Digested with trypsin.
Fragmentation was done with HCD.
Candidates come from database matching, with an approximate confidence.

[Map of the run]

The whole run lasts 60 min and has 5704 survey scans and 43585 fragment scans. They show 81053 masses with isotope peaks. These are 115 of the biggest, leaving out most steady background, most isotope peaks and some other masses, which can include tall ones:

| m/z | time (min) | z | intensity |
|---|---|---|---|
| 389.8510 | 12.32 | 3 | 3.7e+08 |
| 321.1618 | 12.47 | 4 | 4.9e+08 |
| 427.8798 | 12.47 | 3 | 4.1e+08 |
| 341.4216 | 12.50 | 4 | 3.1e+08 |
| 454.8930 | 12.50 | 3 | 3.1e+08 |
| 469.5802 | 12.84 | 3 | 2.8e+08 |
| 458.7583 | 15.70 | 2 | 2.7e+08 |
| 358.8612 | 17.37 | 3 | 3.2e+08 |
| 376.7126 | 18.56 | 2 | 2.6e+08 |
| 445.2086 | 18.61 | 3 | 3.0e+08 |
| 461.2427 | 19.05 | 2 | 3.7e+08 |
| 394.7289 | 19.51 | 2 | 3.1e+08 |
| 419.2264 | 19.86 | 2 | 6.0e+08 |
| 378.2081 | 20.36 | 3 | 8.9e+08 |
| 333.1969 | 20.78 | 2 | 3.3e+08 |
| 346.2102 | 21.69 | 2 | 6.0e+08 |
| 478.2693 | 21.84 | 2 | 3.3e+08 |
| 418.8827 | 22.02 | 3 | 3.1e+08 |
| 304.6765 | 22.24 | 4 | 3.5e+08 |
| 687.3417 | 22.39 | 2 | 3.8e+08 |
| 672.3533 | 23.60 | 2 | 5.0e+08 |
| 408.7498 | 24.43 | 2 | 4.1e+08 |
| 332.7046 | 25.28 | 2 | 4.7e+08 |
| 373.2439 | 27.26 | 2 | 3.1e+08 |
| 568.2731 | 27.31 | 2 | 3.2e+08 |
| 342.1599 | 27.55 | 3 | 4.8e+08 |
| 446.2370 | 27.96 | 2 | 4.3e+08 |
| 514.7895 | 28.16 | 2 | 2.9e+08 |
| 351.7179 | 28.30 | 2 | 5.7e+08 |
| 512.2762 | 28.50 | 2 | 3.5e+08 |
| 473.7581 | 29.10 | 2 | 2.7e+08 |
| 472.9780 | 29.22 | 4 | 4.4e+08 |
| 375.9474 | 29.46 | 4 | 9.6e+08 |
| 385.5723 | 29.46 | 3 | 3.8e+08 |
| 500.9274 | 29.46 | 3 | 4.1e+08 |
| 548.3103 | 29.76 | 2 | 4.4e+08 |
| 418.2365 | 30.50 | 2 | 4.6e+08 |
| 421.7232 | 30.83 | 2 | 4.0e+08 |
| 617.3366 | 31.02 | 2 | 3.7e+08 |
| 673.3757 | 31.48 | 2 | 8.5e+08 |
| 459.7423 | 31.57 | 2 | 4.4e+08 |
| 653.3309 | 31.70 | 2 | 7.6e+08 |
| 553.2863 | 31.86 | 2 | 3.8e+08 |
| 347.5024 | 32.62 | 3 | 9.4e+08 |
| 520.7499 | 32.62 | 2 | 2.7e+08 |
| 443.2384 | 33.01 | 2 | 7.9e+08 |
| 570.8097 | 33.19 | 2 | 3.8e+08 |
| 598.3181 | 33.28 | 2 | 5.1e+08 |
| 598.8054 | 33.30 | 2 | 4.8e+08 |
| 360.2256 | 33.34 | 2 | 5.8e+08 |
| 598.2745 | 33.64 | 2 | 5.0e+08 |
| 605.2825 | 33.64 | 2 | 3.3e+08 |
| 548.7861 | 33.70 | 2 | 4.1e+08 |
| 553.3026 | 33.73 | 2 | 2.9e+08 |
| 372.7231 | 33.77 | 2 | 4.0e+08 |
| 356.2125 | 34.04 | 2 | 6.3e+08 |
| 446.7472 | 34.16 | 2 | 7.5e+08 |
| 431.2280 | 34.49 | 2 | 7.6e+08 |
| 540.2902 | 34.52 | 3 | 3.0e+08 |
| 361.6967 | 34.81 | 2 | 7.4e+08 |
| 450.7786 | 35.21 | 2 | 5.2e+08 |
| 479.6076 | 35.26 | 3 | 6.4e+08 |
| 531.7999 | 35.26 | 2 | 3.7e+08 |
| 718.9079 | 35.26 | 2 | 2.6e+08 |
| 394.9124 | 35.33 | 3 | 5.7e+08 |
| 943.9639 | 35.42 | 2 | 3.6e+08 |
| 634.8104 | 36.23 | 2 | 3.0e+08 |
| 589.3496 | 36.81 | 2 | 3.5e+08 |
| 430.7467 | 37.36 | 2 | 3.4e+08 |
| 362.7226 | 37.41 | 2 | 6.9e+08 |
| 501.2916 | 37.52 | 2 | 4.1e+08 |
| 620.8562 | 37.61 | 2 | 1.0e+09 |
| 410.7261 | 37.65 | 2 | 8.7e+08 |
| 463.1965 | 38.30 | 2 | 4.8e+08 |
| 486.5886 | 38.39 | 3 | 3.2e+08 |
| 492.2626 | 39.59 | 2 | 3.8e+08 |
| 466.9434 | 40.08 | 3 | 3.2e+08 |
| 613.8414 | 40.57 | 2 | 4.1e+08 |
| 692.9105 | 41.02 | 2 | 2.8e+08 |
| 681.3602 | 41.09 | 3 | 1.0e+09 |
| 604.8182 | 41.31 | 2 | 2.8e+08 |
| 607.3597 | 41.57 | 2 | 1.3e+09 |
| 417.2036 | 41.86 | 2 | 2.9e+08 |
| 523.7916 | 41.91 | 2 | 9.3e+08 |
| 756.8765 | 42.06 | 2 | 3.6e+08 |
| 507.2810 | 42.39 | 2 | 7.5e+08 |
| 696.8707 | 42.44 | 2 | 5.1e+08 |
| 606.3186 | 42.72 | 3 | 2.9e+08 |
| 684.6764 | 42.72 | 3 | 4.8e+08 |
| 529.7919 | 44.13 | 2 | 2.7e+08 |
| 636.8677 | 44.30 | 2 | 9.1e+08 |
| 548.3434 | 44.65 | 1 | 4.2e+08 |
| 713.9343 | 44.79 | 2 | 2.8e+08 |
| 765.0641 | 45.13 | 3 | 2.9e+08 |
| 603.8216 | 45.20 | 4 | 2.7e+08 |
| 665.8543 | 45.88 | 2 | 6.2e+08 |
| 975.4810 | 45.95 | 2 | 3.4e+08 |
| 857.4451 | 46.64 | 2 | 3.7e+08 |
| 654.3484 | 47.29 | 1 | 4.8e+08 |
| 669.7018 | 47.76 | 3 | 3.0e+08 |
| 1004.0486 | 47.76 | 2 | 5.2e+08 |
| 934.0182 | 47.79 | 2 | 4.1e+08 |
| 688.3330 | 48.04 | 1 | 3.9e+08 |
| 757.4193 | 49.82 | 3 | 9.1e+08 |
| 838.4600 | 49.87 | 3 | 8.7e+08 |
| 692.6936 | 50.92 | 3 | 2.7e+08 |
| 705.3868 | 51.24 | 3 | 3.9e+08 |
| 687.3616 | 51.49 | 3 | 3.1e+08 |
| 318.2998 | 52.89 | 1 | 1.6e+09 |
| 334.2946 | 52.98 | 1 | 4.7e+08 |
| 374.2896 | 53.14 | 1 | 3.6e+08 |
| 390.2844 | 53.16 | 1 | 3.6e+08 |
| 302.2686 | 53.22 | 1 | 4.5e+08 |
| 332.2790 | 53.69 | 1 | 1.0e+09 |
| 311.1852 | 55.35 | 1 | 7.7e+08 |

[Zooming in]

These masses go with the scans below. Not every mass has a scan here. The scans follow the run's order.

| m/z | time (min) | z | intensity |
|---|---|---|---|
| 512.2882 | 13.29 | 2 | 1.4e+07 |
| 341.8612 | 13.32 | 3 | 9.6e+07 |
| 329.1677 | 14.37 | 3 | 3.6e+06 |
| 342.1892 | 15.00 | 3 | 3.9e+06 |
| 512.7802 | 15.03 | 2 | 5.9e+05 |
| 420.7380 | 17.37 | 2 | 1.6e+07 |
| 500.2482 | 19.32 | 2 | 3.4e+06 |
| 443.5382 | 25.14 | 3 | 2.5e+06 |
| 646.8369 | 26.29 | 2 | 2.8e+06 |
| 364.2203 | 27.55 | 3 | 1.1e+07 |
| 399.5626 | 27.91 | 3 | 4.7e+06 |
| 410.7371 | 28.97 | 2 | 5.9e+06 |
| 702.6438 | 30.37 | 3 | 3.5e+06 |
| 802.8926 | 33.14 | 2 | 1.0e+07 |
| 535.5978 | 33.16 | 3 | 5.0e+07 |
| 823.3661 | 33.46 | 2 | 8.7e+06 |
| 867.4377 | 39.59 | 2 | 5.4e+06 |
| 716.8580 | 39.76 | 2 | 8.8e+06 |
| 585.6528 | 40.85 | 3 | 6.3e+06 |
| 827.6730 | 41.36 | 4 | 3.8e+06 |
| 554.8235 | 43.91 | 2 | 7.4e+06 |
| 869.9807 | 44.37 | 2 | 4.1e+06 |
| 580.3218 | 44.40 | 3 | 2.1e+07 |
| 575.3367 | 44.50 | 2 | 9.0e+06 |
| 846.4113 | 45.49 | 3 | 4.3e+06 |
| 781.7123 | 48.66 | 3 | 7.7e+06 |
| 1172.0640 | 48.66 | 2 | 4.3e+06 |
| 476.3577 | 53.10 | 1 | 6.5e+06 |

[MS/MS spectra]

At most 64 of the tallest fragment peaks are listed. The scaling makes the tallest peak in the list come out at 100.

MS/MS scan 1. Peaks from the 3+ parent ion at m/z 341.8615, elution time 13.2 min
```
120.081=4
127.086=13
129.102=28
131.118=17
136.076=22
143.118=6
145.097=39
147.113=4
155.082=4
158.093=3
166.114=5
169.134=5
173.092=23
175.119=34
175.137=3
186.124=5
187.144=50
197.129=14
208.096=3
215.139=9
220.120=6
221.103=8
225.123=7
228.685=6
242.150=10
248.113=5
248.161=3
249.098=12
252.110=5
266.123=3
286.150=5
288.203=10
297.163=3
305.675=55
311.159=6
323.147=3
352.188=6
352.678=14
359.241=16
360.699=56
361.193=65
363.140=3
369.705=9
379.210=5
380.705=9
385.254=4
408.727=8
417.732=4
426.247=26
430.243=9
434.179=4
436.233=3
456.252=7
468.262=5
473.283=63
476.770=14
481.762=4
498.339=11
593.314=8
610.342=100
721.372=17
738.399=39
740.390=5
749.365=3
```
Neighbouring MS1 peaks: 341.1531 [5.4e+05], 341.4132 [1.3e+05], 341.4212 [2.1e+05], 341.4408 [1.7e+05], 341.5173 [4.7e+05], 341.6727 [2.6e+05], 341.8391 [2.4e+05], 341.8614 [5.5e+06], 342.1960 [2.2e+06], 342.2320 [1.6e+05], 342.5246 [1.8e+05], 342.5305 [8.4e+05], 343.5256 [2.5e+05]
Annotation: 175.119 -> y1 +R; 288.203 -> y2 +L; 359.241 -> y3 +A; 473.283 -> y4 +N; 610.342 -> y5 +H; 305.675 -> y5^2; 738.399 -> y6 +Q; 369.705 -> y6^2; 426.247 -> y7^2 +L; 476.770 -> y8^2 +T; 173.092 -> b2 +AT; 158.093 -> y1-NH3; 456.252 -> y4-NH3; 593.314 -> y5-NH3; 297.163 -> y5-NH3^2; 721.372 -> y6-NH3; 361.193 -> y6-NH3^2; 417.732 -> y7-NH3^2; 155.082 -> b2-H2O; 145.097 -> a2; 187.144 -> internal TL-CO; 197.129 -> internal TL-H2O; 215.139 -> internal TL; 242.150 -> internal LQ; 252.110 -> internal HN; 266.123 -> internal QH; 323.147 -> internal HNA; 379.210 -> internal LQH; 436.233 -> internal HNAL
Candidate: ATLQHNALR
Estimated confidence: high
Other possibilities: none close

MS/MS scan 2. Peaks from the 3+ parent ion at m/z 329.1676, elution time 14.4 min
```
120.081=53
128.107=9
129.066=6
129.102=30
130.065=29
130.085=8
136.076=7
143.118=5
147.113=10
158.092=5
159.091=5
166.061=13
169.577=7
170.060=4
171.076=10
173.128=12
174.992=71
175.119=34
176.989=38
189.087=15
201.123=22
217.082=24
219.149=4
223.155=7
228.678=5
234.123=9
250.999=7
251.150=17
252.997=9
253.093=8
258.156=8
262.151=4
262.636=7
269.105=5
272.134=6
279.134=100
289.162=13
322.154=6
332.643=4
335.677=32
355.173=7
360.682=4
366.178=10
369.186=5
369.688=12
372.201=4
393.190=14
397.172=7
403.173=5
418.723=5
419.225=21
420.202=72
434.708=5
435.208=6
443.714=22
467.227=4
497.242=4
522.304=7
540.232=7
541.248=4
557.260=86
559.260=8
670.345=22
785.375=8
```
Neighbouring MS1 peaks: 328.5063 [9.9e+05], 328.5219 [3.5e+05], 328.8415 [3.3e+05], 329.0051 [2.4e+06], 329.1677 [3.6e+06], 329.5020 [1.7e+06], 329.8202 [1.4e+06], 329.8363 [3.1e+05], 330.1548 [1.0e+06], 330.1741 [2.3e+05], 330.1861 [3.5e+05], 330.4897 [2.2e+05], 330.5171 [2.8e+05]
Annotation: 175.119 -> y1 +R; 289.162 -> y2 +N; 420.202 -> y3 +M; 557.260 -> y4 +H; 279.134 -> y4^2; 670.345 -> y5 +I; 335.677 -> y5^2; 785.375 -> y6 +D; 393.190 -> y6^2; 443.714 -> y7^2 +T; 201.123 -> b2 +VT; 158.092 -> y1-NH3; 272.134 -> y2-NH3; 403.173 -> y3-NH3; 540.232 -> y4-NH3; 434.708 -> y7-H2O^2; 173.128 -> a2; 189.087 -> internal TD-CO; 217.082 -> internal TD; 223.155 -> internal IH-CO; 251.150 -> internal IH; 269.105 -> internal HM; 366.178 -> internal DIH; 467.227 -> internal TDIH; 435.208 -> y7-H2O^2 iso1
Candidate: VTDIHMNR
Estimated confidence: high
Other possibilities: none close

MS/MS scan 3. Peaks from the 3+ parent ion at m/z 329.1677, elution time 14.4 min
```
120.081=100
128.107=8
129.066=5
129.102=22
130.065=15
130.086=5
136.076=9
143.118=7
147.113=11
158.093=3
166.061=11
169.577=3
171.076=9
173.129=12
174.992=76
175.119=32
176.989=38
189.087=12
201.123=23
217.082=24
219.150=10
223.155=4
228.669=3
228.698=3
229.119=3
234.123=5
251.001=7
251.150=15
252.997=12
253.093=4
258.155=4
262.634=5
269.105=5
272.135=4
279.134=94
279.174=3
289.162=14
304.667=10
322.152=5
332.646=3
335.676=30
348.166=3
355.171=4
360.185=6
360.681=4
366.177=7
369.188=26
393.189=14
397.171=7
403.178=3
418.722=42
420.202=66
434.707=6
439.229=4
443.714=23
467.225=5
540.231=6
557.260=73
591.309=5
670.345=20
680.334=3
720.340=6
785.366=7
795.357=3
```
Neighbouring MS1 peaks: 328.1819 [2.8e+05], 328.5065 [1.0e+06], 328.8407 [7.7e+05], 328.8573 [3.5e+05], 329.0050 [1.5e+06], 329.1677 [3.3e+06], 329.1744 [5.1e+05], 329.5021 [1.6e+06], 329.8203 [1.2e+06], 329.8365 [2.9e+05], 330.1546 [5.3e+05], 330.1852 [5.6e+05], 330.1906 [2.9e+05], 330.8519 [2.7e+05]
The same precursor as scan 2 and at about the same time. The peaks in common include scan 2's y3, y4, y4^2, y5, y5^2, y6, y6^2 and y7^2.
Annotation: 175.119 -> y1 +R; 289.162 -> y2 +N; 420.202 -> y3 +M; 557.260 -> y4 +H; 279.134 -> y4^2; 670.345 -> y5 +I; 335.676 -> y5^2; 785.366 -> y6 +D; 393.189 -> y6^2; 443.714 -> y7^2 +T; 201.123 -> b2 +VT; 158.093 -> y1-NH3; 272.135 -> y2-NH3; 403.178 -> y3-NH3; 540.231 -> y4-NH3; 434.707 -> y7-H2O^2; 173.129 -> a2; 189.087 -> internal TD-CO; 217.082 -> internal TD; 223.155 -> internal IH-CO; 229.119 -> internal DI; 251.150 -> internal IH; 269.105 -> internal HM; 366.177 -> internal DIH; 467.225 -> internal TDIH
Candidate: VTDIHMNR
Estimated confidence: high
Other possibilities: none close

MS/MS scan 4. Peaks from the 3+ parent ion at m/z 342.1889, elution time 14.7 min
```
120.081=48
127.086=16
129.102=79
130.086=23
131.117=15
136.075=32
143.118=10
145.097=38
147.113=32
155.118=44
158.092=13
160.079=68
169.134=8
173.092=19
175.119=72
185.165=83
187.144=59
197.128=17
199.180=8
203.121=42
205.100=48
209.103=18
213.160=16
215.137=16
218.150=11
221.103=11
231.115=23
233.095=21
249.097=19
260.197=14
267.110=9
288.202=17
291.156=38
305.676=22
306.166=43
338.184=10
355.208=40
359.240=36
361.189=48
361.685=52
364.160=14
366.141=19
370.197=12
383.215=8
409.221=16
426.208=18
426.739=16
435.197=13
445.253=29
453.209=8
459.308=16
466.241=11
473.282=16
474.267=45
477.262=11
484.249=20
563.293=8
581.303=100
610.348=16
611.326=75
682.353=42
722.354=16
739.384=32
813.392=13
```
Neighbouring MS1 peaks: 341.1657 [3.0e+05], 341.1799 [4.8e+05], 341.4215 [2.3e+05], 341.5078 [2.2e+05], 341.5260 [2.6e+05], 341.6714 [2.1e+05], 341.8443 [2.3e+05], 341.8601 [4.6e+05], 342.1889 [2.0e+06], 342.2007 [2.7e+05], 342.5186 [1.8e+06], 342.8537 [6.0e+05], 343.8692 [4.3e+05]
Relative to scan 1, this peptide measures about 0.98 Da heavier. The peaks in common include that scan's b2, y1, y2 and y3. Shifted by that mass, divided by the ion's charge: that scan's y4 to 474.267, y5 to 611.326, y5^2 to 306.166, y6 to 739.384, y6^2 to 370.197.
Annotation: 175.119 -> y1 +R; 288.202 -> y2 +L; 359.240 -> y3 +A; 474.267 -> y4 +N[Deamidated]; 611.326 -> y5 +H; 306.166 -> y5^2; 739.384 -> y6 +Q; 370.197 -> y6^2; 426.739 -> y7^2 +L; 477.262 -> y8^2 +T; 173.092 -> b2 +AT; 158.092 -> y1-NH3; 722.354 -> y6-NH3; 361.685 -> y6-NH3^2; 145.097 -> a2
Candidate: ATLQHN[Deamidated]ALR
Estimated confidence: high
Other possibilities: none close

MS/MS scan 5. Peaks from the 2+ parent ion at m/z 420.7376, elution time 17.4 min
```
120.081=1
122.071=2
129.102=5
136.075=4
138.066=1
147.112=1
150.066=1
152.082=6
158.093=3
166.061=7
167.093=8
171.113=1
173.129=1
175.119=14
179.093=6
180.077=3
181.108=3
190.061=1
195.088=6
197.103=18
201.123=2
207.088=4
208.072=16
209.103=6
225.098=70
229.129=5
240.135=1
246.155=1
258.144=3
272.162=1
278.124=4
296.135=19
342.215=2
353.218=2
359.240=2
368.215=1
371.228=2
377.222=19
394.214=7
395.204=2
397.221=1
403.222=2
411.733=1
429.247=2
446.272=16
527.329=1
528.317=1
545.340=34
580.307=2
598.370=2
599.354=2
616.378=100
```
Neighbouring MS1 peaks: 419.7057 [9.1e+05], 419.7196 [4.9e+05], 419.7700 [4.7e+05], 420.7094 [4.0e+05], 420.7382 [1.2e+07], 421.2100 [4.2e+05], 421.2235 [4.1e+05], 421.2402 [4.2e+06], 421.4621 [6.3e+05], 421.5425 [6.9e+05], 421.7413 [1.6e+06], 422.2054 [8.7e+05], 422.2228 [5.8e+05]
Annotation: 175.119 -> y1 +R; 246.155 -> y2 +A; 359.240 -> y3 +L; 446.272 -> y4 +S; 545.340 -> y5 +V; 616.378 -> y6 +A; 377.222 -> y7^2 +H; 225.098 -> b2 +SH; 296.135 -> b3 +A; 395.204 -> b4 +V; 158.093 -> y1-NH3; 229.129 -> y2-NH3; 342.215 -> y3-NH3; 429.247 -> y4-NH3; 527.329 -> y5-H2O; 528.317 -> y5-NH3; 598.370 -> y6-H2O; 599.354 -> y6-NH3; 368.215 -> y7-H2O^2; 207.088 -> b2-H2O; 278.124 -> b3-H2O; 197.103 -> a2; 411.733 -> precursor-H2O^2; 171.113 -> internal AV; 173.129 -> internal SL-CO; 181.108 -> internal HA-CO; 201.123 -> internal SL; 209.103 -> internal HA; 240.135 -> internal AVS-H2O; 258.144 -> internal AVS; 272.162 -> internal SLA; 371.228 -> internal AVSL
Candidate: SHAVSLAR
Estimated confidence: high
Other possibilities: none close

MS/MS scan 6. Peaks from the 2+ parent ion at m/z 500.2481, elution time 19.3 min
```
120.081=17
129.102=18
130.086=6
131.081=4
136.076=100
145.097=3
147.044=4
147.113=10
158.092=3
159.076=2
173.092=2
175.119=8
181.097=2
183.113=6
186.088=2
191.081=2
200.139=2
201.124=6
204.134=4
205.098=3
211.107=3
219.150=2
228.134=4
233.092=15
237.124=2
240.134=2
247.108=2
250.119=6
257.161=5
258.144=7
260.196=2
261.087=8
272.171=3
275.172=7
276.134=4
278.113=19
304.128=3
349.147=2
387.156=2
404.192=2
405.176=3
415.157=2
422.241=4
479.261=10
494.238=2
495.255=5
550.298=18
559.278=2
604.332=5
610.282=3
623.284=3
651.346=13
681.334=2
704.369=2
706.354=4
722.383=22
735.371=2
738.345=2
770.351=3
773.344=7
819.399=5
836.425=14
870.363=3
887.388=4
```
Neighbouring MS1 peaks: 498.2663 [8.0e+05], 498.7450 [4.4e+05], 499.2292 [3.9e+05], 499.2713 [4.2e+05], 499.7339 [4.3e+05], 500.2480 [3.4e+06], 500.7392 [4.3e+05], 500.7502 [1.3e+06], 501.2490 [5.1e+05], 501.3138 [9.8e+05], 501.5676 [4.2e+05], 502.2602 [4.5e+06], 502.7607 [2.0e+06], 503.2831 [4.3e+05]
Annotation: 147.113 -> y1 +K; 275.172 -> y2 +Q; 422.241 -> y3 +F; 479.261 -> y4 +G; 240.134 -> y4^2; 550.298 -> y5 +A; 651.346 -> y6 +T; 722.383 -> y7 +A; 836.425 -> y8 +N; 278.113 -> b2 +YN; 349.147 -> b3 +A; 129.102 -> y1-H2O; 130.086 -> y1-NH3; 257.161 -> y2-H2O; 258.144 -> y2-NH3; 704.369 -> y7-H2O; 819.399 -> y8-NH3; 261.087 -> b2-NH3; 250.119 -> a2; 145.097 -> internal AT-CO; 158.092 -> internal NA-CO; 173.092 -> internal AT; 186.088 -> internal NA; 205.098 -> internal GF; 276.134 -> internal FQ; 404.192 -> internal AGFQ; 120.081 -> imm(F); 136.076 -> imm(Y)
Candidate: YNATAGFQK
Estimated confidence: high
Other possibilities: none close

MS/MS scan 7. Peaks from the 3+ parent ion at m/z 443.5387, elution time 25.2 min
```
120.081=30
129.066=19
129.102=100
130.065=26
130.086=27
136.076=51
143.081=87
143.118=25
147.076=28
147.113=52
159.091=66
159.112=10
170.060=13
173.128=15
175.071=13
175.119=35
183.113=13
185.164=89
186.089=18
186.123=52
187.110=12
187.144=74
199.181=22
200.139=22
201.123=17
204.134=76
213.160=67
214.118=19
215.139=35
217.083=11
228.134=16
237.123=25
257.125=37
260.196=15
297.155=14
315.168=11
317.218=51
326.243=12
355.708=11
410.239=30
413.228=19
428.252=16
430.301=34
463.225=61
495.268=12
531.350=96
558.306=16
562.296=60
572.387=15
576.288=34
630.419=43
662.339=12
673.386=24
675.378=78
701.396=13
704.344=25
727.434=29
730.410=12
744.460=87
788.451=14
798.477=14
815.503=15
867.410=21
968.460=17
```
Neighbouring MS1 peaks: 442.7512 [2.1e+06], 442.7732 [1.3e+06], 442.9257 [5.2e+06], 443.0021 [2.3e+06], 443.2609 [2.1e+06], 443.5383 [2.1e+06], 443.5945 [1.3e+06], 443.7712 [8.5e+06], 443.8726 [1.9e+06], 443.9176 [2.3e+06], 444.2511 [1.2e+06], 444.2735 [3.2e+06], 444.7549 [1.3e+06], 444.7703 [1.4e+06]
Annotation: 175.119 -> y1 +R; 413.228 -> y3 +TH; 576.288 -> y4 +Y; 704.344 -> y5 +Q; 867.410 -> y6 +Y; 968.460 -> y7 +T; 175.071 -> b2 +SS; 147.076 -> a2; 136.076 -> imm(Y); 159.091 -> imm(W)
Candidate: SSWTYQYTHR
Estimated confidence: fairly high
Other possibilities: none close

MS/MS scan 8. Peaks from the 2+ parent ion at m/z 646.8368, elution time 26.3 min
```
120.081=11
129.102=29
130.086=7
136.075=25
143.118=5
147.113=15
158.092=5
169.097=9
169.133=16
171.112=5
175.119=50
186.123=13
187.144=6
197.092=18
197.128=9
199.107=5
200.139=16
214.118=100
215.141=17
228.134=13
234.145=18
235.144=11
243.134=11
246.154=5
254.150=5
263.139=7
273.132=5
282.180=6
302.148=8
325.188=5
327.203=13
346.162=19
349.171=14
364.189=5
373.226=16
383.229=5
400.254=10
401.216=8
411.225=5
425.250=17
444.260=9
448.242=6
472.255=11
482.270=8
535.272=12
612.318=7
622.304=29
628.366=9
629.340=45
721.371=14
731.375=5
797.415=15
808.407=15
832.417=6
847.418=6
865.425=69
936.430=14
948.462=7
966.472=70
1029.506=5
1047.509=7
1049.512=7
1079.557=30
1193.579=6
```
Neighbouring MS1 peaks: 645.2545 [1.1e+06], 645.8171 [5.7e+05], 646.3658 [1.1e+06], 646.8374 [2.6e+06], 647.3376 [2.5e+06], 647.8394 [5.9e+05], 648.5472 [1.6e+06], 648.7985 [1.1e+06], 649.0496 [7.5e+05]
Annotation: 147.113 -> y1 +K; 234.145 -> y2 +S; 349.171 -> y3 +D; 448.242 -> y4 +V; 535.272 -> y5 +S; 622.304 -> y6 +S; 721.371 -> y7 +V; 808.407 -> y8 +S; 865.425 -> y9 +G; 966.472 -> y10 +T; 1079.557 -> y11 +L; 214.118 -> b2 +VN; 327.203 -> b3 +L; 129.102 -> y1-H2O; 130.086 -> y1-NH3; 847.418 -> y9-H2O; 948.462 -> y10-H2O; 197.092 -> b2-NH3; 411.225 -> b4-NH3; 186.123 -> a2; 187.144 -> internal LT-CO; 197.128 -> internal LT-H2O; 200.139 -> internal NL-CO; 215.141 -> internal LT; 228.134 -> internal NL
Candidate: VNLTGSVSSVDSK
Estimated confidence: high
Other possibilities: none close

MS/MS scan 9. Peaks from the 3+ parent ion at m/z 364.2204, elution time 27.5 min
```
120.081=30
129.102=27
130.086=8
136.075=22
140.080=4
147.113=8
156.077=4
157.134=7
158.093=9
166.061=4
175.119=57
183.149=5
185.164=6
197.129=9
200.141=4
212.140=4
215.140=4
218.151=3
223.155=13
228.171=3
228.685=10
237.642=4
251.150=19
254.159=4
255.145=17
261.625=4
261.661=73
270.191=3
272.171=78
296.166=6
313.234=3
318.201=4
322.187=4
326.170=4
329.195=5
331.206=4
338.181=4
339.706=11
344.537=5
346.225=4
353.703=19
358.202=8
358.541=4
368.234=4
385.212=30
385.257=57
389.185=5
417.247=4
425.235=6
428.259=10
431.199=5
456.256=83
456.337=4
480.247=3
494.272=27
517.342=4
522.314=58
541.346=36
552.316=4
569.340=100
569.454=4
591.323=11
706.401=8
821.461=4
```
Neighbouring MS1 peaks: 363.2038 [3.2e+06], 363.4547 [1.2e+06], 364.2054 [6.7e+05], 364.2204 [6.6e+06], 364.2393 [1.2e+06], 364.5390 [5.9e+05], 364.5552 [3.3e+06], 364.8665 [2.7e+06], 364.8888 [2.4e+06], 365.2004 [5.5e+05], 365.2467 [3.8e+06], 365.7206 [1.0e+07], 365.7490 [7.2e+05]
Annotation: 175.119 -> y1 +R; 272.171 -> y2 +P; 385.257 -> y3 +L; 522.314 -> y4 +H; 261.661 -> y4^2; 318.201 -> y5^2 +L; 821.461 -> y7 +DA; 270.191 -> b2 +RI; 456.256 -> b4 +DA; 569.340 -> b5 +L; 706.401 -> b6 +H; 353.703 -> b6^2; 158.093 -> y1-NH3; 254.159 -> y2-H2O; 255.145 -> y2-NH3; 552.316 -> b5-NH3; 428.259 -> a4; 541.346 -> a5; 358.541 -> precursor-NH3^3; 223.155 -> internal LH-CO; 251.150 -> internal LH; 322.187 -> internal ALH
Candidate: RIDALHLPR
Estimated confidence: high
Other possibilities: none close

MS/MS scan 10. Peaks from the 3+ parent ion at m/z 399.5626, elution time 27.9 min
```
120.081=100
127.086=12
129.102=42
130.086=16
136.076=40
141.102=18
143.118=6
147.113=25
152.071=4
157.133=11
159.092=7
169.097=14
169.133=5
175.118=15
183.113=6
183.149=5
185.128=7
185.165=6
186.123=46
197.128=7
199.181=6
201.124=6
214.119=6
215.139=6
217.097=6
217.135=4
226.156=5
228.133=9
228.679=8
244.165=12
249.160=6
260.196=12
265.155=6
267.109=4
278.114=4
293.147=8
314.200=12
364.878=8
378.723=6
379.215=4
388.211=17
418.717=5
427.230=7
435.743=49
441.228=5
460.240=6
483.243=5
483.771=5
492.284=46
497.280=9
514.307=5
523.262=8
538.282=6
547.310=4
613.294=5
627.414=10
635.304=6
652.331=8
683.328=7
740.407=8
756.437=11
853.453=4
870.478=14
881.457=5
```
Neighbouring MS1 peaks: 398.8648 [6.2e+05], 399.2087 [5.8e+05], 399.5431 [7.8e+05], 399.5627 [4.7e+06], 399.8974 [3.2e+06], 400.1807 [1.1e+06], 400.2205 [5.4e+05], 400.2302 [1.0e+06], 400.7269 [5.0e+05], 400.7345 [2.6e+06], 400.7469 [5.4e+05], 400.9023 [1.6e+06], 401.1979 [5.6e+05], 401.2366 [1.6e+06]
Annotation: 147.113 -> y1 +K; 244.165 -> y2 +P; 514.307 -> y4 +RN; 314.200 -> y5^2 +L; 756.437 -> y6 +E; 378.723 -> y6^2; 870.478 -> y7 +N; 435.743 -> y7^2; 492.284 -> y8^2 +L; 214.119 -> b2 +NV; 129.102 -> y1-H2O; 130.086 -> y1-NH3; 226.156 -> y2-H2O; 497.280 -> y4-NH3; 853.453 -> y7-NH3; 427.230 -> y7-NH3^2; 483.771 -> y8-NH3^2; 186.123 -> a2
Candidate: NVLNELRNPK
Estimated confidence: high
Other possibilities: none close

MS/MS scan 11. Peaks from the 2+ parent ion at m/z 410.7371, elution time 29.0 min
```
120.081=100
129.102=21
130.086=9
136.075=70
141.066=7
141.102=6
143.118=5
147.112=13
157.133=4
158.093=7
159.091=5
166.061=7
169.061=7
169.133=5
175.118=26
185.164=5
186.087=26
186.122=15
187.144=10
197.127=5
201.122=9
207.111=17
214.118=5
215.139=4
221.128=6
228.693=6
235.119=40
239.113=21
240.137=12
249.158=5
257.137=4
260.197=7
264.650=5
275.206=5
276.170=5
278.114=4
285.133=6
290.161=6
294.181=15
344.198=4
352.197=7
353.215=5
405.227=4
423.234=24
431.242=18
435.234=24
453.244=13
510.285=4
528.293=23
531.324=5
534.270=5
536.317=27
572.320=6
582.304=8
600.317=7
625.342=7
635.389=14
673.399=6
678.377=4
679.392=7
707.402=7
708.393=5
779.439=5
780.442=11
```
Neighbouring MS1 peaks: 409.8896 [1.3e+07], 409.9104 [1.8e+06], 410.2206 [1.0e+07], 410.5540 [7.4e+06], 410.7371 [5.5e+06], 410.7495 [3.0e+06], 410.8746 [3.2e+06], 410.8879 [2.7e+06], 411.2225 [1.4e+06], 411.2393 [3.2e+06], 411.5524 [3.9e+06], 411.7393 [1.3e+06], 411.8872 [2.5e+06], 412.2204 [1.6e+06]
Annotation: no ion series assigned
Candidate: unidentified

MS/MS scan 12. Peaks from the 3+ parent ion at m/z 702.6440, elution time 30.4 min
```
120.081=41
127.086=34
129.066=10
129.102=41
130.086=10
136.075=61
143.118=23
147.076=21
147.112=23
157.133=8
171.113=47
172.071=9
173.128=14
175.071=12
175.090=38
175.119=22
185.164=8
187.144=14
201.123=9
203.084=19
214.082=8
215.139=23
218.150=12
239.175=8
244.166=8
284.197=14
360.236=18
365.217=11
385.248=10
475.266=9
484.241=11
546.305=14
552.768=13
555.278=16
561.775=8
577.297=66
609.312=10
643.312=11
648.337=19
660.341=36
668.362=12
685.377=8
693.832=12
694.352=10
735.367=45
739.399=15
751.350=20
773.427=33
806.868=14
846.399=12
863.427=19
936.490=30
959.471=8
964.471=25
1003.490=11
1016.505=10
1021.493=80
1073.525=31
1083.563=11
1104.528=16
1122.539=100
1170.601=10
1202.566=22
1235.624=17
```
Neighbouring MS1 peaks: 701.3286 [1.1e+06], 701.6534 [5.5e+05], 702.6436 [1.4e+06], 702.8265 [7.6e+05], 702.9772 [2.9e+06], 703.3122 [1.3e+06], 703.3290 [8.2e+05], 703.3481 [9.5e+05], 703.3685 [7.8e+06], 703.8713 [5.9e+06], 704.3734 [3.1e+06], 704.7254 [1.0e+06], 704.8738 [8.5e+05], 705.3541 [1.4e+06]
Annotation: 175.119 -> y1 +R; 360.236 -> y3 +GK; 475.266 -> y4 +D; 546.305 -> y5 +A; 660.341 -> y6 +N; 773.427 -> y7 +L; 936.490 -> y8 +Y; 1083.563 -> y9 +F; 1170.601 -> y10 +S; 643.312 -> y11^2 +D; 693.832 -> y12^2 +T; 751.350 -> y13^2 +D; 175.071 -> b2 +SS; 806.868 -> y14-NH3^2; 214.082 -> b3-H2O; 147.076 -> a2; 120.081 -> imm(F); 136.075 -> imm(Y)
Candidate: SSGNMQDTDSFYLNADGKR
Estimated confidence: high
Other possibilities: none close

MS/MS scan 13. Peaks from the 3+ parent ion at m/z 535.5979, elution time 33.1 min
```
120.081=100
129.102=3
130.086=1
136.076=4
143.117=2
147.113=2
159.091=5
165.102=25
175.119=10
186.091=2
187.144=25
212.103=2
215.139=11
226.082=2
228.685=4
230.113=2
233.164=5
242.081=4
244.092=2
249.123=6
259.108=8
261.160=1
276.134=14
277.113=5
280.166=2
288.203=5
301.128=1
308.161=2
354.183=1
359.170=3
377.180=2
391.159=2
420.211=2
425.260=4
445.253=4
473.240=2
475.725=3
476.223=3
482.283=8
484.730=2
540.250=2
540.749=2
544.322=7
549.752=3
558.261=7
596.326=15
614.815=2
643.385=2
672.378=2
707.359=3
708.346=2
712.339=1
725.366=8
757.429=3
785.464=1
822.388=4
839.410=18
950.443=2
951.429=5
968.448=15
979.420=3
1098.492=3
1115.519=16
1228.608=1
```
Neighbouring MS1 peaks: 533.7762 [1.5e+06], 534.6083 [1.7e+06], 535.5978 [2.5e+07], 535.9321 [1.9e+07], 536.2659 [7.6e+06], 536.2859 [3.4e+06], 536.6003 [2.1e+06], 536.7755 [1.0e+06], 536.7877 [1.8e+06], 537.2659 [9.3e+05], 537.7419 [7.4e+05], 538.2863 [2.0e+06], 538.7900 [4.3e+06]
Annotation: 175.119 -> y1 +R; 288.203 -> y2 +I; 425.260 -> y3 +H; 482.283 -> y4 +G; 596.326 -> y5 +N; 725.366 -> y6 +E; 839.410 -> y7 +N; 420.211 -> y7^2; 968.448 -> y8 +E; 484.730 -> y8^2; 1115.519 -> y9 +F; 558.261 -> y9^2; 1228.608 -> y10 +L; 614.815 -> y10^2; 276.134 -> b2 +FQ; 377.180 -> b3 +T; 707.359 -> y6-H2O; 708.346 -> y6-NH3; 354.183 -> y6-H2O^2; 822.388 -> y7-NH3; 950.443 -> y8-H2O; 951.429 -> y8-NH3; 475.725 -> y8-H2O^2; 476.223 -> y8-NH3^2; 1098.492 -> y9-NH3; 549.752 -> y9-NH3^2; 259.108 -> b2-NH3; 359.170 -> b3-H2O; 473.240 -> b4-NH3; 187.144 -> internal TL-CO; 212.103 -> internal QT-H2O; 215.139 -> internal TL; 226.082 -> internal EN-H2O; 230.113 -> internal QT; 233.164 -> internal LF-CO; 244.092 -> internal EN; 261.160 -> internal LF; 391.159 -> internal FEN; 120.081 -> imm(F)
Candidate: FQTLFENENGHIR
Estimated confidence: high
Other possibilities: none close

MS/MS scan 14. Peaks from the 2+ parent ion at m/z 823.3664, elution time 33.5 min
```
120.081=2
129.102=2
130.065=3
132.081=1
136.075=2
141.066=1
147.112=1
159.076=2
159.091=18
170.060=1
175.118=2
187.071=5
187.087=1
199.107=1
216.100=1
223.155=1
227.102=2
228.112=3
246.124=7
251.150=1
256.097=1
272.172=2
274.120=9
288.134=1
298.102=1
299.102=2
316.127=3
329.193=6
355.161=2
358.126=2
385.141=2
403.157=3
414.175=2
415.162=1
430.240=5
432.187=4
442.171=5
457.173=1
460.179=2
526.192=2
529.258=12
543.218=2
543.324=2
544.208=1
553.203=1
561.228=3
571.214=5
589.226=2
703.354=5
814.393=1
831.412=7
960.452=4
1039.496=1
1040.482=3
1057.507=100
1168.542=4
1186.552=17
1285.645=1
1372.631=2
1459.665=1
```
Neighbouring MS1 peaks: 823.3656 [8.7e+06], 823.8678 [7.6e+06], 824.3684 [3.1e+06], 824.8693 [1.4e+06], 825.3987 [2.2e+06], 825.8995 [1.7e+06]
Annotation: 175.118 -> y1 +R; 272.172 -> y2 +P; 329.193 -> y3 +G; 430.240 -> y4 +T; 543.324 -> y5 +L; 703.354 -> y6 +C[Carbamidomethyl]; 831.412 -> y7 +Q; 960.452 -> y8 +E; 1057.507 -> y9 +P; 529.258 -> y9^2; 1186.552 -> y10 +E; 1372.631 -> y11 +W; 1459.665 -> y12 +S; 187.071 -> b2 +GE; 460.179 -> b4 +SW; 589.226 -> b5 +E; 814.393 -> y7-NH3; 1039.496 -> y9-H2O; 1040.482 -> y9-NH3; 1168.542 -> y10-H2O; 442.171 -> b4-H2O; 571.214 -> b5-H2O; 159.076 -> a2; 432.187 -> a4; 561.228 -> a5; 199.107 -> internal EP-CO; 227.102 -> internal EP; 246.124 -> internal SW-CO; 274.120 -> internal SW; 288.134 -> internal WE-CO; 316.127 -> internal WE; 355.161 -> internal PEQ; 403.157 -> internal ESW; 159.091 -> imm(W)
Candidate: GESWEPEQC[Carbamidomethyl]LTGPR
Estimated confidence: high
Other possibilities: none close

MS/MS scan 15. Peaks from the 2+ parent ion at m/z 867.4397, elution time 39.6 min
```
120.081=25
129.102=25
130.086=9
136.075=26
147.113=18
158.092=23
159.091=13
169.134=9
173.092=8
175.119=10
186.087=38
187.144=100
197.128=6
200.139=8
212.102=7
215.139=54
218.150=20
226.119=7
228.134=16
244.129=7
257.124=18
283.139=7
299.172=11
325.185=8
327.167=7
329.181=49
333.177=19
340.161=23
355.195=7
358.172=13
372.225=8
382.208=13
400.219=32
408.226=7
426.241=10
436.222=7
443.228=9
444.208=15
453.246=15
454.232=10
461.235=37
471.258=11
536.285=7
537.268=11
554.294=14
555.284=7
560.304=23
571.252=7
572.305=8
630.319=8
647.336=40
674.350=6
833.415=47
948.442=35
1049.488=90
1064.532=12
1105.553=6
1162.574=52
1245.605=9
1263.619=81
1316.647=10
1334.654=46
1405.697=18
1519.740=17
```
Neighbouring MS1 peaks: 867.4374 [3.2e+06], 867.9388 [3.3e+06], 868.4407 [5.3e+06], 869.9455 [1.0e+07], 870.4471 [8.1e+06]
Annotation: 147.113 -> y1 +K; 218.150 -> y2 +A; 333.177 -> y3 +D; 461.235 -> y4 +Q; 560.304 -> y5 +V; 647.336 -> y6 +S; 833.415 -> y7 +W; 948.442 -> y8 +D; 1049.488 -> y9 +T; 1162.574 -> y10 +L; 1263.619 -> y11 +T; 1334.654 -> y12 +A; 1405.697 -> y13 +A; 1519.740 -> y14 +N; 215.139 -> b2 +TL; 329.181 -> b3 +N; 400.219 -> b4 +A; 471.258 -> b5 +A; 572.305 -> b6 +T; 129.102 -> y1-H2O; 130.086 -> y1-NH3; 200.139 -> y2-H2O; 443.228 -> y4-H2O; 444.208 -> y4-NH3; 1245.605 -> y11-H2O; 1316.647 -> y12-H2O; 197.128 -> b2-H2O; 382.208 -> b4-H2O; 453.246 -> b5-H2O; 454.232 -> b5-NH3; 554.294 -> b6-H2O; 187.144 -> a2; 372.225 -> a4; 158.092 -> internal NA-CO; 173.092 -> internal AT; 186.087 -> internal NA; 226.119 -> internal AAT-H2O; 228.134 -> internal LN; 244.129 -> internal AAT; 257.124 -> internal NAA; 299.172 -> internal LNA; 358.172 -> internal NAAT; 159.091 -> imm(W)
Candidate: TLNAATLTDWSVQDAK
Estimated confidence: high
Other possibilities: none close

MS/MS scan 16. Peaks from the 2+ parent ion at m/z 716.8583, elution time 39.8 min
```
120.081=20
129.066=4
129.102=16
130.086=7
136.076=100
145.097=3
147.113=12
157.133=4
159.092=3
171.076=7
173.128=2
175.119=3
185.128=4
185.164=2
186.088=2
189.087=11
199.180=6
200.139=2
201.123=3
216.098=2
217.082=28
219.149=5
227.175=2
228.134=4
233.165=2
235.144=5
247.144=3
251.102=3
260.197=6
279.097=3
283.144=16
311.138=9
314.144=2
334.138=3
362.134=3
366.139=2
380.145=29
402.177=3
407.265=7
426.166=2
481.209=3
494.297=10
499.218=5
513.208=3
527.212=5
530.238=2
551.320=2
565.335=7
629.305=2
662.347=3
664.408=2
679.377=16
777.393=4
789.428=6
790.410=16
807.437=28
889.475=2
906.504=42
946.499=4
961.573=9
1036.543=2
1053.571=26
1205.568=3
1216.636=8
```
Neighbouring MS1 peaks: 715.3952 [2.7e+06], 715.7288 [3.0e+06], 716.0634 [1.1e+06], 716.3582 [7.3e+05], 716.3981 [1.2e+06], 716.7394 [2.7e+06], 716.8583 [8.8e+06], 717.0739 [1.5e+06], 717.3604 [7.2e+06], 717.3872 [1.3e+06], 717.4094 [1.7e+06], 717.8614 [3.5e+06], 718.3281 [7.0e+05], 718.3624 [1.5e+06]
Annotation: 147.113 -> y1 +K; 260.197 -> y2 +L; 407.265 -> y3 +F; 494.297 -> y4 +S; 565.335 -> y5 +A; 679.377 -> y6 +N; 807.437 -> y7 +Q; 906.504 -> y8 +V; 1053.571 -> y9 +F; 1216.636 -> y10 +Y; 217.082 -> b2 +TD; 380.145 -> b3 +Y; 527.212 -> b4 +F; 129.102 -> y1-H2O; 130.086 -> y1-NH3; 662.347 -> y6-NH3; 789.428 -> y7-H2O; 790.410 -> y7-NH3; 889.475 -> y8-NH3; 1036.543 -> y9-NH3; 362.134 -> b3-H2O; 189.087 -> a2; 499.218 -> a4; 186.088 -> internal NA; 200.139 -> internal VQ-CO; 219.149 -> internal FV-CO; 228.134 -> internal VQ; 247.144 -> internal FV; 251.102 -> internal DY-CO; 279.097 -> internal DY; 283.144 -> internal YF-CO; 311.138 -> internal YF; 314.144 -> internal QNA; 426.166 -> internal DYF; 120.081 -> imm(F); 136.076 -> imm(Y)
Candidate: TDYFVQNASFLK
Estimated confidence: high
Other possibilities: none close

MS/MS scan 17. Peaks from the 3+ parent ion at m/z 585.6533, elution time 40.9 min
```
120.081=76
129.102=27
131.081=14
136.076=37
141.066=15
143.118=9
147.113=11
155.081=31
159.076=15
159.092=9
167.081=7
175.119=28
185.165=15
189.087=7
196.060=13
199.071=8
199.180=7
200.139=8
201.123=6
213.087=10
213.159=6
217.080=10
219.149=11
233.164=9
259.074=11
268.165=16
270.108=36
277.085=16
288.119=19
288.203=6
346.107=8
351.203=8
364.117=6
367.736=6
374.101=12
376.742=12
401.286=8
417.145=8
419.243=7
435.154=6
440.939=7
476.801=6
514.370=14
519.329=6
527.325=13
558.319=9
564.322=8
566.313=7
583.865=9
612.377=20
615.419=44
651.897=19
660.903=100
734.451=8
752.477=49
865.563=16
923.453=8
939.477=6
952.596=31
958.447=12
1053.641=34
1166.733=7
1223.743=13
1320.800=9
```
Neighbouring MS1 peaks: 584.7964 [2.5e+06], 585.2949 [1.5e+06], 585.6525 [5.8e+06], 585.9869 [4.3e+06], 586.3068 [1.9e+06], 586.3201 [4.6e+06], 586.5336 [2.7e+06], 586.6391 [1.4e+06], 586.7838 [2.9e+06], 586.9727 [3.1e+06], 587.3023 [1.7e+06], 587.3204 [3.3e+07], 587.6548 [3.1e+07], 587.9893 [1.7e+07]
Annotation: 175.119 -> y1 +R; 288.203 -> y2 +L; 401.286 -> y3 +L; 514.370 -> y4 +L; 615.419 -> y5 +T; 752.477 -> y6 +H; 376.742 -> y6^2; 865.563 -> y7 +L; 952.596 -> y8 +S; 476.801 -> y8^2; 1053.641 -> y9 +T; 527.325 -> y9^2; 1166.733 -> y10 +L; 583.865 -> y10^2; 1223.743 -> y11 +G; 612.377 -> y11^2; 1320.800 -> y12 +P; 660.903 -> y12^2; 159.076 -> b2 +AS; 288.119 -> b3 +E; 435.154 -> b4 +M[Oxidation]; 367.736 -> y6-H2O^2; 651.897 -> y12-H2O^2; 141.066 -> b2-H2O; 270.108 -> b3-H2O; 417.145 -> b4-H2O; 939.477 -> b10-CH4SO; 131.081 -> a2; 564.322 -> precursor-CH4SO^3; 155.081 -> internal PG; 189.087 -> internal TS; 199.071 -> internal SE-H2O; 201.123 -> internal SL; 217.080 -> internal SE; 259.074 -> internal EM[Oxidation]-H2O; 268.165 -> internal PGL; 277.085 -> internal EM[Oxidation]; 346.107 -> internal SEM[Oxidation]-H2O; 364.117 -> internal SEM[Oxidation]
Candidate: ASEM[Oxidation]PGLTSLHTLLLR
Estimated confidence: high
Other possibilities: none close

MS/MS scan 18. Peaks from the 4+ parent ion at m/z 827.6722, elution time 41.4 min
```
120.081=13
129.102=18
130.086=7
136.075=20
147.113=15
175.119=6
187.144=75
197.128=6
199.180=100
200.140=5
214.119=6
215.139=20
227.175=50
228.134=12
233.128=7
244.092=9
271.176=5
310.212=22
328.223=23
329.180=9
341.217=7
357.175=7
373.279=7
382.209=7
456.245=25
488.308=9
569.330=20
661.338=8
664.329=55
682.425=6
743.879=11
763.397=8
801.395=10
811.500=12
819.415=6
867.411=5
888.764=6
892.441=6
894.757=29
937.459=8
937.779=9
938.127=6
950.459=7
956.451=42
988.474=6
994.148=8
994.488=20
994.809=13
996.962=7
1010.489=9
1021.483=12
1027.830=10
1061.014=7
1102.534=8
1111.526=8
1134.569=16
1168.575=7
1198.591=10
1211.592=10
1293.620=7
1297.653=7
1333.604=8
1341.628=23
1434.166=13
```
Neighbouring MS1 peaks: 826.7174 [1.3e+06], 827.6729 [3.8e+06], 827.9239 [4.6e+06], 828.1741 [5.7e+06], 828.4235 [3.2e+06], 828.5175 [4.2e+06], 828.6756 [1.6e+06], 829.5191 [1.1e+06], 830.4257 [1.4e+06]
Annotation: 147.113 -> y1 +K; 664.329 -> y6; 763.397 -> y7 +V; 892.441 -> y8 +E; 1021.483 -> y9 +E; 1134.569 -> y10 +L; 743.879 -> y13^2 +HSK; 801.395 -> y14^2 +D; 996.962 -> y17^2 +EFD; 1061.014 -> y18^2 +K; 1211.592 -> y21^2 +STL; 894.757 -> y23^3 +PY; 937.459 -> y25^3 +GA; 956.451 -> y26^3 +G; 994.148 -> y27^3 +I; 1027.830 -> y28^3 +T; 227.175 -> b2 +LI; 328.223 -> b3 +T; 129.102 -> y1-H2O; 130.086 -> y1-NH3; 310.212 -> b3-H2O; 199.180 -> a2; 187.144 -> internal IT-CO; 197.128 -> internal VP; 215.139 -> internal IT; 228.134 -> internal IGG; 329.180 -> internal TIGG; 120.081 -> imm(F); 136.075 -> imm(Y); 994.488 -> y27^3 iso1
Candidate: LITIGGAPYSTLKEFDDHSKLEEVPGSFEK
Estimated confidence: high
Other possibilities: none close

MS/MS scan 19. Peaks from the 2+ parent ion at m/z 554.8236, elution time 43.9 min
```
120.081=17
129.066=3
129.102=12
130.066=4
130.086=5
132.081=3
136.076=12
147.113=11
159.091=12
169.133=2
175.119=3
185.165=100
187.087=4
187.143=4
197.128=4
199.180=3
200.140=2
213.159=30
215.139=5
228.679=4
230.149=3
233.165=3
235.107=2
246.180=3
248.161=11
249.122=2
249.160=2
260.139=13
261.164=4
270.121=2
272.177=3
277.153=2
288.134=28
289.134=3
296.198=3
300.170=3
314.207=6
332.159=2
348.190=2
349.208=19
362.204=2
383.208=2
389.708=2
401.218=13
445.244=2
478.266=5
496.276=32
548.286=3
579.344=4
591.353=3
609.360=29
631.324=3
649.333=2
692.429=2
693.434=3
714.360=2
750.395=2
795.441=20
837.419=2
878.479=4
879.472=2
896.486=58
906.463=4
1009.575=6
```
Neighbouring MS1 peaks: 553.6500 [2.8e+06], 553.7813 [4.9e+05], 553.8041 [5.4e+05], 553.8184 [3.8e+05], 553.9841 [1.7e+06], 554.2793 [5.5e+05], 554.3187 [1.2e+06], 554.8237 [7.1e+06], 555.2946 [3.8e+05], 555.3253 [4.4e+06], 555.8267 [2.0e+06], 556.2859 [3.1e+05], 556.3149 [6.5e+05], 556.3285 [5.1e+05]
Annotation: 147.113 -> y1 +K; 248.161 -> y2 +T; 349.208 -> y3 +T; 496.276 -> y4 +F; 609.360 -> y5 +I; 795.441 -> y6 +W; 896.486 -> y7 +T; 1009.575 -> y8 +I; 213.159 -> b2 +VI; 314.207 -> b3 +T; 129.102 -> y1-H2O; 130.086 -> y1-NH3; 230.149 -> y2-H2O; 478.266 -> y4-H2O; 591.353 -> y5-H2O; 389.708 -> y6-NH3^2; 878.479 -> y7-H2O; 296.198 -> b3-H2O; 185.165 -> a2; 187.143 -> internal IT-CO; 197.128 -> internal IT-H2O; 215.139 -> internal IT; 249.122 -> internal FT; 260.139 -> internal TW-CO; 272.177 -> internal WI-CO; 288.134 -> internal TW; 300.170 -> internal WI; 383.208 -> internal ITW-H2O; 401.218 -> internal ITW; 548.286 -> internal TWIF; 120.081 -> imm(F); 159.091 -> imm(W)
Candidate: VITWIFTTK
Estimated confidence: high
Other possibilities: none close

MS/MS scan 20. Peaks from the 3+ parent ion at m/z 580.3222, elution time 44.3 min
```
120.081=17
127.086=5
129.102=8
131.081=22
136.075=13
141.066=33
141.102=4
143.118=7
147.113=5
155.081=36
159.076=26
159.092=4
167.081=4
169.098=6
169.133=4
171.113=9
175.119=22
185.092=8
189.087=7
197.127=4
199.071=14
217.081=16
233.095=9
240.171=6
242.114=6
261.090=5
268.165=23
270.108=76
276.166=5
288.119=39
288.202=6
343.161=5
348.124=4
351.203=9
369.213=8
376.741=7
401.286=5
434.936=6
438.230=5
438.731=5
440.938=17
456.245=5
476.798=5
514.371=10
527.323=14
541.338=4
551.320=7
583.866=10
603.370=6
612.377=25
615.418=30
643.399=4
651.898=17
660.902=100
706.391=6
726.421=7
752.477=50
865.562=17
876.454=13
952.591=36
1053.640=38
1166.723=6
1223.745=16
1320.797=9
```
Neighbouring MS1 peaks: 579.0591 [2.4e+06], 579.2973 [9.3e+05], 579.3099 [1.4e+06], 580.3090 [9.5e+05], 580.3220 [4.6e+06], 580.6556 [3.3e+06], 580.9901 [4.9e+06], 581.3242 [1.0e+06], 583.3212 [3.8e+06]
Relative to scan 17, this peptide measures about 15.99 Da lighter. The peaks in common include scan 17's y9, y9^2, y10, y10^2, y11, y11^2, y12 and y12^2.
Annotation: 175.119 -> y1 +R; 288.202 -> y2 +L; 401.286 -> y3 +L; 514.371 -> y4 +L; 615.418 -> y5 +T; 752.477 -> y6 +H; 376.741 -> y6^2; 865.562 -> y7 +L; 952.591 -> y8 +S; 476.798 -> y8^2; 1053.640 -> y9 +T; 527.323 -> y9^2; 1166.723 -> y10 +L; 583.866 -> y10^2; 1223.745 -> y11 +G; 612.377 -> y11^2; 1320.797 -> y12 +P; 660.902 -> y12^2; 726.421 -> y13^2 +M; 159.076 -> b2 +AS; 288.119 -> b3 +E; 603.370 -> y11-H2O^2; 651.898 -> y12-H2O^2; 141.066 -> b2-H2O; 270.108 -> b3-H2O; 131.081 -> a2; 127.086 -> internal PG-CO; 143.118 -> internal GL-CO; 155.081 -> internal PG; 171.113 -> internal GL; 189.087 -> internal TS; 199.071 -> internal SE-H2O; 217.081 -> internal SE; 233.095 -> internal EM-CO; 261.090 -> internal EM; 268.165 -> internal PGL; 348.124 -> internal SEM; 369.213 -> internal PGLT; 456.245 -> internal PGLTS
Candidate: ASEMPGLTSLHTLLLR
Estimated confidence: high
Other possibilities: none close

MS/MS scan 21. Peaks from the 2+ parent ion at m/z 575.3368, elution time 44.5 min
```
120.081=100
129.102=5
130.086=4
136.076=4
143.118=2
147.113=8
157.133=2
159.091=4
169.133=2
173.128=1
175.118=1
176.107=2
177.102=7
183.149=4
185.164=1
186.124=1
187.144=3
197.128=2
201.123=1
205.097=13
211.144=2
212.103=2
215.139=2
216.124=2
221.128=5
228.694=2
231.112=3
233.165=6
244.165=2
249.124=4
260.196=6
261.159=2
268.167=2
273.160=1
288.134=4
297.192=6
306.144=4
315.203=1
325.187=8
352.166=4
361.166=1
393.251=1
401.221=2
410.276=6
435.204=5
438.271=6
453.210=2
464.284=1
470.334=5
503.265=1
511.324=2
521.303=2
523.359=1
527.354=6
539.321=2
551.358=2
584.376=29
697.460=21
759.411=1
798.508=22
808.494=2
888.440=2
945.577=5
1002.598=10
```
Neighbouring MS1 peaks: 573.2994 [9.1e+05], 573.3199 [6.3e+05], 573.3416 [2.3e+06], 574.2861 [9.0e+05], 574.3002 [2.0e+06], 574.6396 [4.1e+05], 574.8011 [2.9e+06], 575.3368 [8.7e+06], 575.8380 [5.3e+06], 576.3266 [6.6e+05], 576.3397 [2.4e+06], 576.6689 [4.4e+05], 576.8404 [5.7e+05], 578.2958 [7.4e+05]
Annotation: 147.113 -> y1 +K; 260.196 -> y2 +I; 470.334 -> y4 +PI; 527.354 -> y5 +G; 584.376 -> y6 +G; 697.460 -> y7 +L; 798.508 -> y8 +T; 945.577 -> y9 +F; 1002.598 -> y10 +G; 205.097 -> b2 +FG; 352.166 -> b3 +F; 453.210 -> b4 +T; 129.102 -> y1-H2O; 130.086 -> y1-NH3; 464.284 -> y9-H2O^2; 435.204 -> b4-H2O; 177.102 -> a2; 183.149 -> internal PI-CO; 187.144 -> internal TL-CO; 197.128 -> internal TL-H2O; 211.144 -> internal PI; 212.103 -> internal GGP; 215.139 -> internal TL; 221.128 -> internal FT-CO; 231.112 -> internal FT-H2O; 249.124 -> internal FT; 268.167 -> internal GPI; 288.134 -> internal GFT-H2O; 306.144 -> internal GFT; 325.187 -> internal LGGP; 120.081 -> imm(F)
Candidate: FGFTLGGPIIK
Estimated confidence: high
Other possibilities: none close

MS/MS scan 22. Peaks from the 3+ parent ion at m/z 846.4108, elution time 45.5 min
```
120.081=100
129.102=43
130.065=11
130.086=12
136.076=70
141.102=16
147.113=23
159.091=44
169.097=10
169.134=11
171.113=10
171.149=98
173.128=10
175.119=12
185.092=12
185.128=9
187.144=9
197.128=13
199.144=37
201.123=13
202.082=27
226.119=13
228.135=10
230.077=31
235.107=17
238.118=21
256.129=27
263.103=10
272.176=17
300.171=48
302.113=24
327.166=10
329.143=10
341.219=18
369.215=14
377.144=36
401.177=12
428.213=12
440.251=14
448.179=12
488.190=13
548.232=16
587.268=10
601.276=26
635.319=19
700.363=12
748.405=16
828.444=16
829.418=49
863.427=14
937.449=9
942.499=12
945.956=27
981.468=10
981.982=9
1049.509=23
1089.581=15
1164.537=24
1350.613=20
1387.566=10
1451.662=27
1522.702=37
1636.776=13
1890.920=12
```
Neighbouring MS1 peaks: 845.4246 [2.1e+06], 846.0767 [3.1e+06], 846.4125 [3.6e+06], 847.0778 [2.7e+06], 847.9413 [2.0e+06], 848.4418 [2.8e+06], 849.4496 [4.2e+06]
Annotation: 147.113 -> y1 +K; 635.319 -> y5; 748.405 -> y6 +I; 863.427 -> y7 +D; 1049.509 -> y8 +W; 1164.537 -> y9 +D; 1350.613 -> y10 +W; 1451.662 -> y11 +T; 1522.702 -> y12 +A; 1890.920 -> y16; 945.956 -> y16^2; 981.468 -> y17^2 +A; 199.144 -> b2 +VV; 428.213 -> b4 +ND; 129.102 -> y1-H2O; 130.086 -> y1-NH3; 937.449 -> y16-NH3^2; 171.149 -> a2; 141.102 -> internal AP-CO; 169.097 -> internal AP; 185.092 -> internal PS; 185.128 -> internal AI; 202.082 -> internal ND-CO; 228.135 -> internal IN; 230.077 -> internal ND; 235.107 -> internal DF-CO; 238.118 -> internal APS-H2O; 256.129 -> internal APS; 263.103 -> internal DF; 302.113 -> internal WD; 327.166 -> internal APSA; 329.143 -> internal VND; 369.215 -> internal PSAI; 377.144 -> internal NDF; 440.251 -> internal PSAIA; 448.179 -> internal NDFA; 488.190 -> internal WDW; 120.081 -> imm(F); 159.091 -> imm(W)
Candidate: VVNDFAPSAIATWDWDINDKMK picked at isotope +1
Estimated confidence: high
Other possibilities: none close

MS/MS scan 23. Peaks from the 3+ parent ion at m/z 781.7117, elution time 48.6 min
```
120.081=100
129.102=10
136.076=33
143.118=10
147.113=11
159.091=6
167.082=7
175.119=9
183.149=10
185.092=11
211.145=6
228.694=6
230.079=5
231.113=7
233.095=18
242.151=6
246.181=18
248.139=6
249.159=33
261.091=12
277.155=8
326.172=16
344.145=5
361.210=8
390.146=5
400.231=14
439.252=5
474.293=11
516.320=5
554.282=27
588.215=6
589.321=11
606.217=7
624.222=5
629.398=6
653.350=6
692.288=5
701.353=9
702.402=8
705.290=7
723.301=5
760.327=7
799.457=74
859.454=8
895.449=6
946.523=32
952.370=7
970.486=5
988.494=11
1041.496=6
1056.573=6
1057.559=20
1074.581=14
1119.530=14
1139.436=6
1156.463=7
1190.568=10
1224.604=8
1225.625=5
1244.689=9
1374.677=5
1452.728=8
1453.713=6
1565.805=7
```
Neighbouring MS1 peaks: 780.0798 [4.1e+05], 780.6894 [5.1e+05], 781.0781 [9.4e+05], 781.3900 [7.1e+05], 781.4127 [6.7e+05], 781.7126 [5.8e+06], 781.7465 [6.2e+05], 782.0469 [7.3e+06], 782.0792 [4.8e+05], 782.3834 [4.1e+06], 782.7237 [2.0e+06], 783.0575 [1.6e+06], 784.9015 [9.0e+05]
Annotation: 147.113 -> y1 +K; 246.181 -> y2 +V; 361.210 -> y3 +D; 474.293 -> y4 +L; 589.321 -> y5 +D; 702.402 -> y6 +L; 799.457 -> y7 +P; 400.231 -> y7^2; 946.523 -> y8 +F; 1074.581 -> y9 +Q; 1244.689 -> y11 +GI; 261.091 -> b2 +EM; 723.301 -> b6; 952.370 -> b8 +DN; 1156.463 -> b10 +FG; 129.102 -> y1-H2O; 1056.573 -> y9-H2O; 1057.559 -> y9-NH3; 390.146 -> b3-H2O; 606.217 -> b5-H2O; 705.290 -> b6-H2O; 1139.436 -> b10-NH3; 233.095 -> a2; 183.149 -> internal PL-CO; 211.145 -> internal PL; 230.079 -> internal DN; 242.151 -> internal IQ; 326.172 -> internal PLD; 344.145 -> internal DLD; 439.252 -> internal PLDL; 554.282 -> internal PLDLD; 653.350 -> internal PLDLDV; 120.081 -> imm(F)
Candidate: EMFTDVDNFGIQFPLDLDVK
Estimated confidence: high
Other possibilities: none close

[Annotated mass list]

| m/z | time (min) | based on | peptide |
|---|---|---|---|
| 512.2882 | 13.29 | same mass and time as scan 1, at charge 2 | ATLQHNALR |
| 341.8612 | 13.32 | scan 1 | ATLQHNALR |
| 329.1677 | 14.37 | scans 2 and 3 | VTDIHMNR |
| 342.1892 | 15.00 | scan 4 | ATLQHN[Deamidated]ALR |
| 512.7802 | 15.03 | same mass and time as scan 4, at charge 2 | ATLQHN[Deamidated]ALR |
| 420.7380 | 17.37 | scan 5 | SHAVSLAR |
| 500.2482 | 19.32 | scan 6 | YNATAGFQK |
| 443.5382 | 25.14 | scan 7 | SSWTYQYTHR |
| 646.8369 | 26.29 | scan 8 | VNLTGSVSSVDSK |
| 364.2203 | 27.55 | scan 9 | RIDALHLPR |
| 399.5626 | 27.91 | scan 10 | NVLNELRNPK |
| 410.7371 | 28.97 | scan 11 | unknown |
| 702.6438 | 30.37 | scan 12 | SSGNMQDTDSFYLNADGKR |
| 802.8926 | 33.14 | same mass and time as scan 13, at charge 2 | FQTLFENENGHIR |
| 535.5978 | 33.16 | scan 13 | FQTLFENENGHIR |
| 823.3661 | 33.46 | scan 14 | GESWEPEQC[Carbamidomethyl]LTGPR |
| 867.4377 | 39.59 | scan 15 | TLNAATLTDWSVQDAK |
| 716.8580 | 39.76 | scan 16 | TDYFVQNASFLK |
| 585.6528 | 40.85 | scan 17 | ASEM[Oxidation]PGLTSLHTLLLR |
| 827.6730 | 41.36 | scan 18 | LITIGGAPYSTLKEFDDHSKLEEVPGSFEK |
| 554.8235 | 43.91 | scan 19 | VITWIFTTK |
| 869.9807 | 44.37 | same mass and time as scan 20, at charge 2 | ASEMPGLTSLHTLLLR |
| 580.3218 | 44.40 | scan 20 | ASEMPGLTSLHTLLLR |
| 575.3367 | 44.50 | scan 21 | FGFTLGGPIIK |
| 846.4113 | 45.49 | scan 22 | VVNDFAPSAIATWDWDINDKMK picked at isotope +1 |
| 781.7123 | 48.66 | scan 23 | EMFTDVDNFGIQFPLDLDVK |
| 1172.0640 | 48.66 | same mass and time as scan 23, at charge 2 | EMFTDVDNFGIQFPLDLDVK |
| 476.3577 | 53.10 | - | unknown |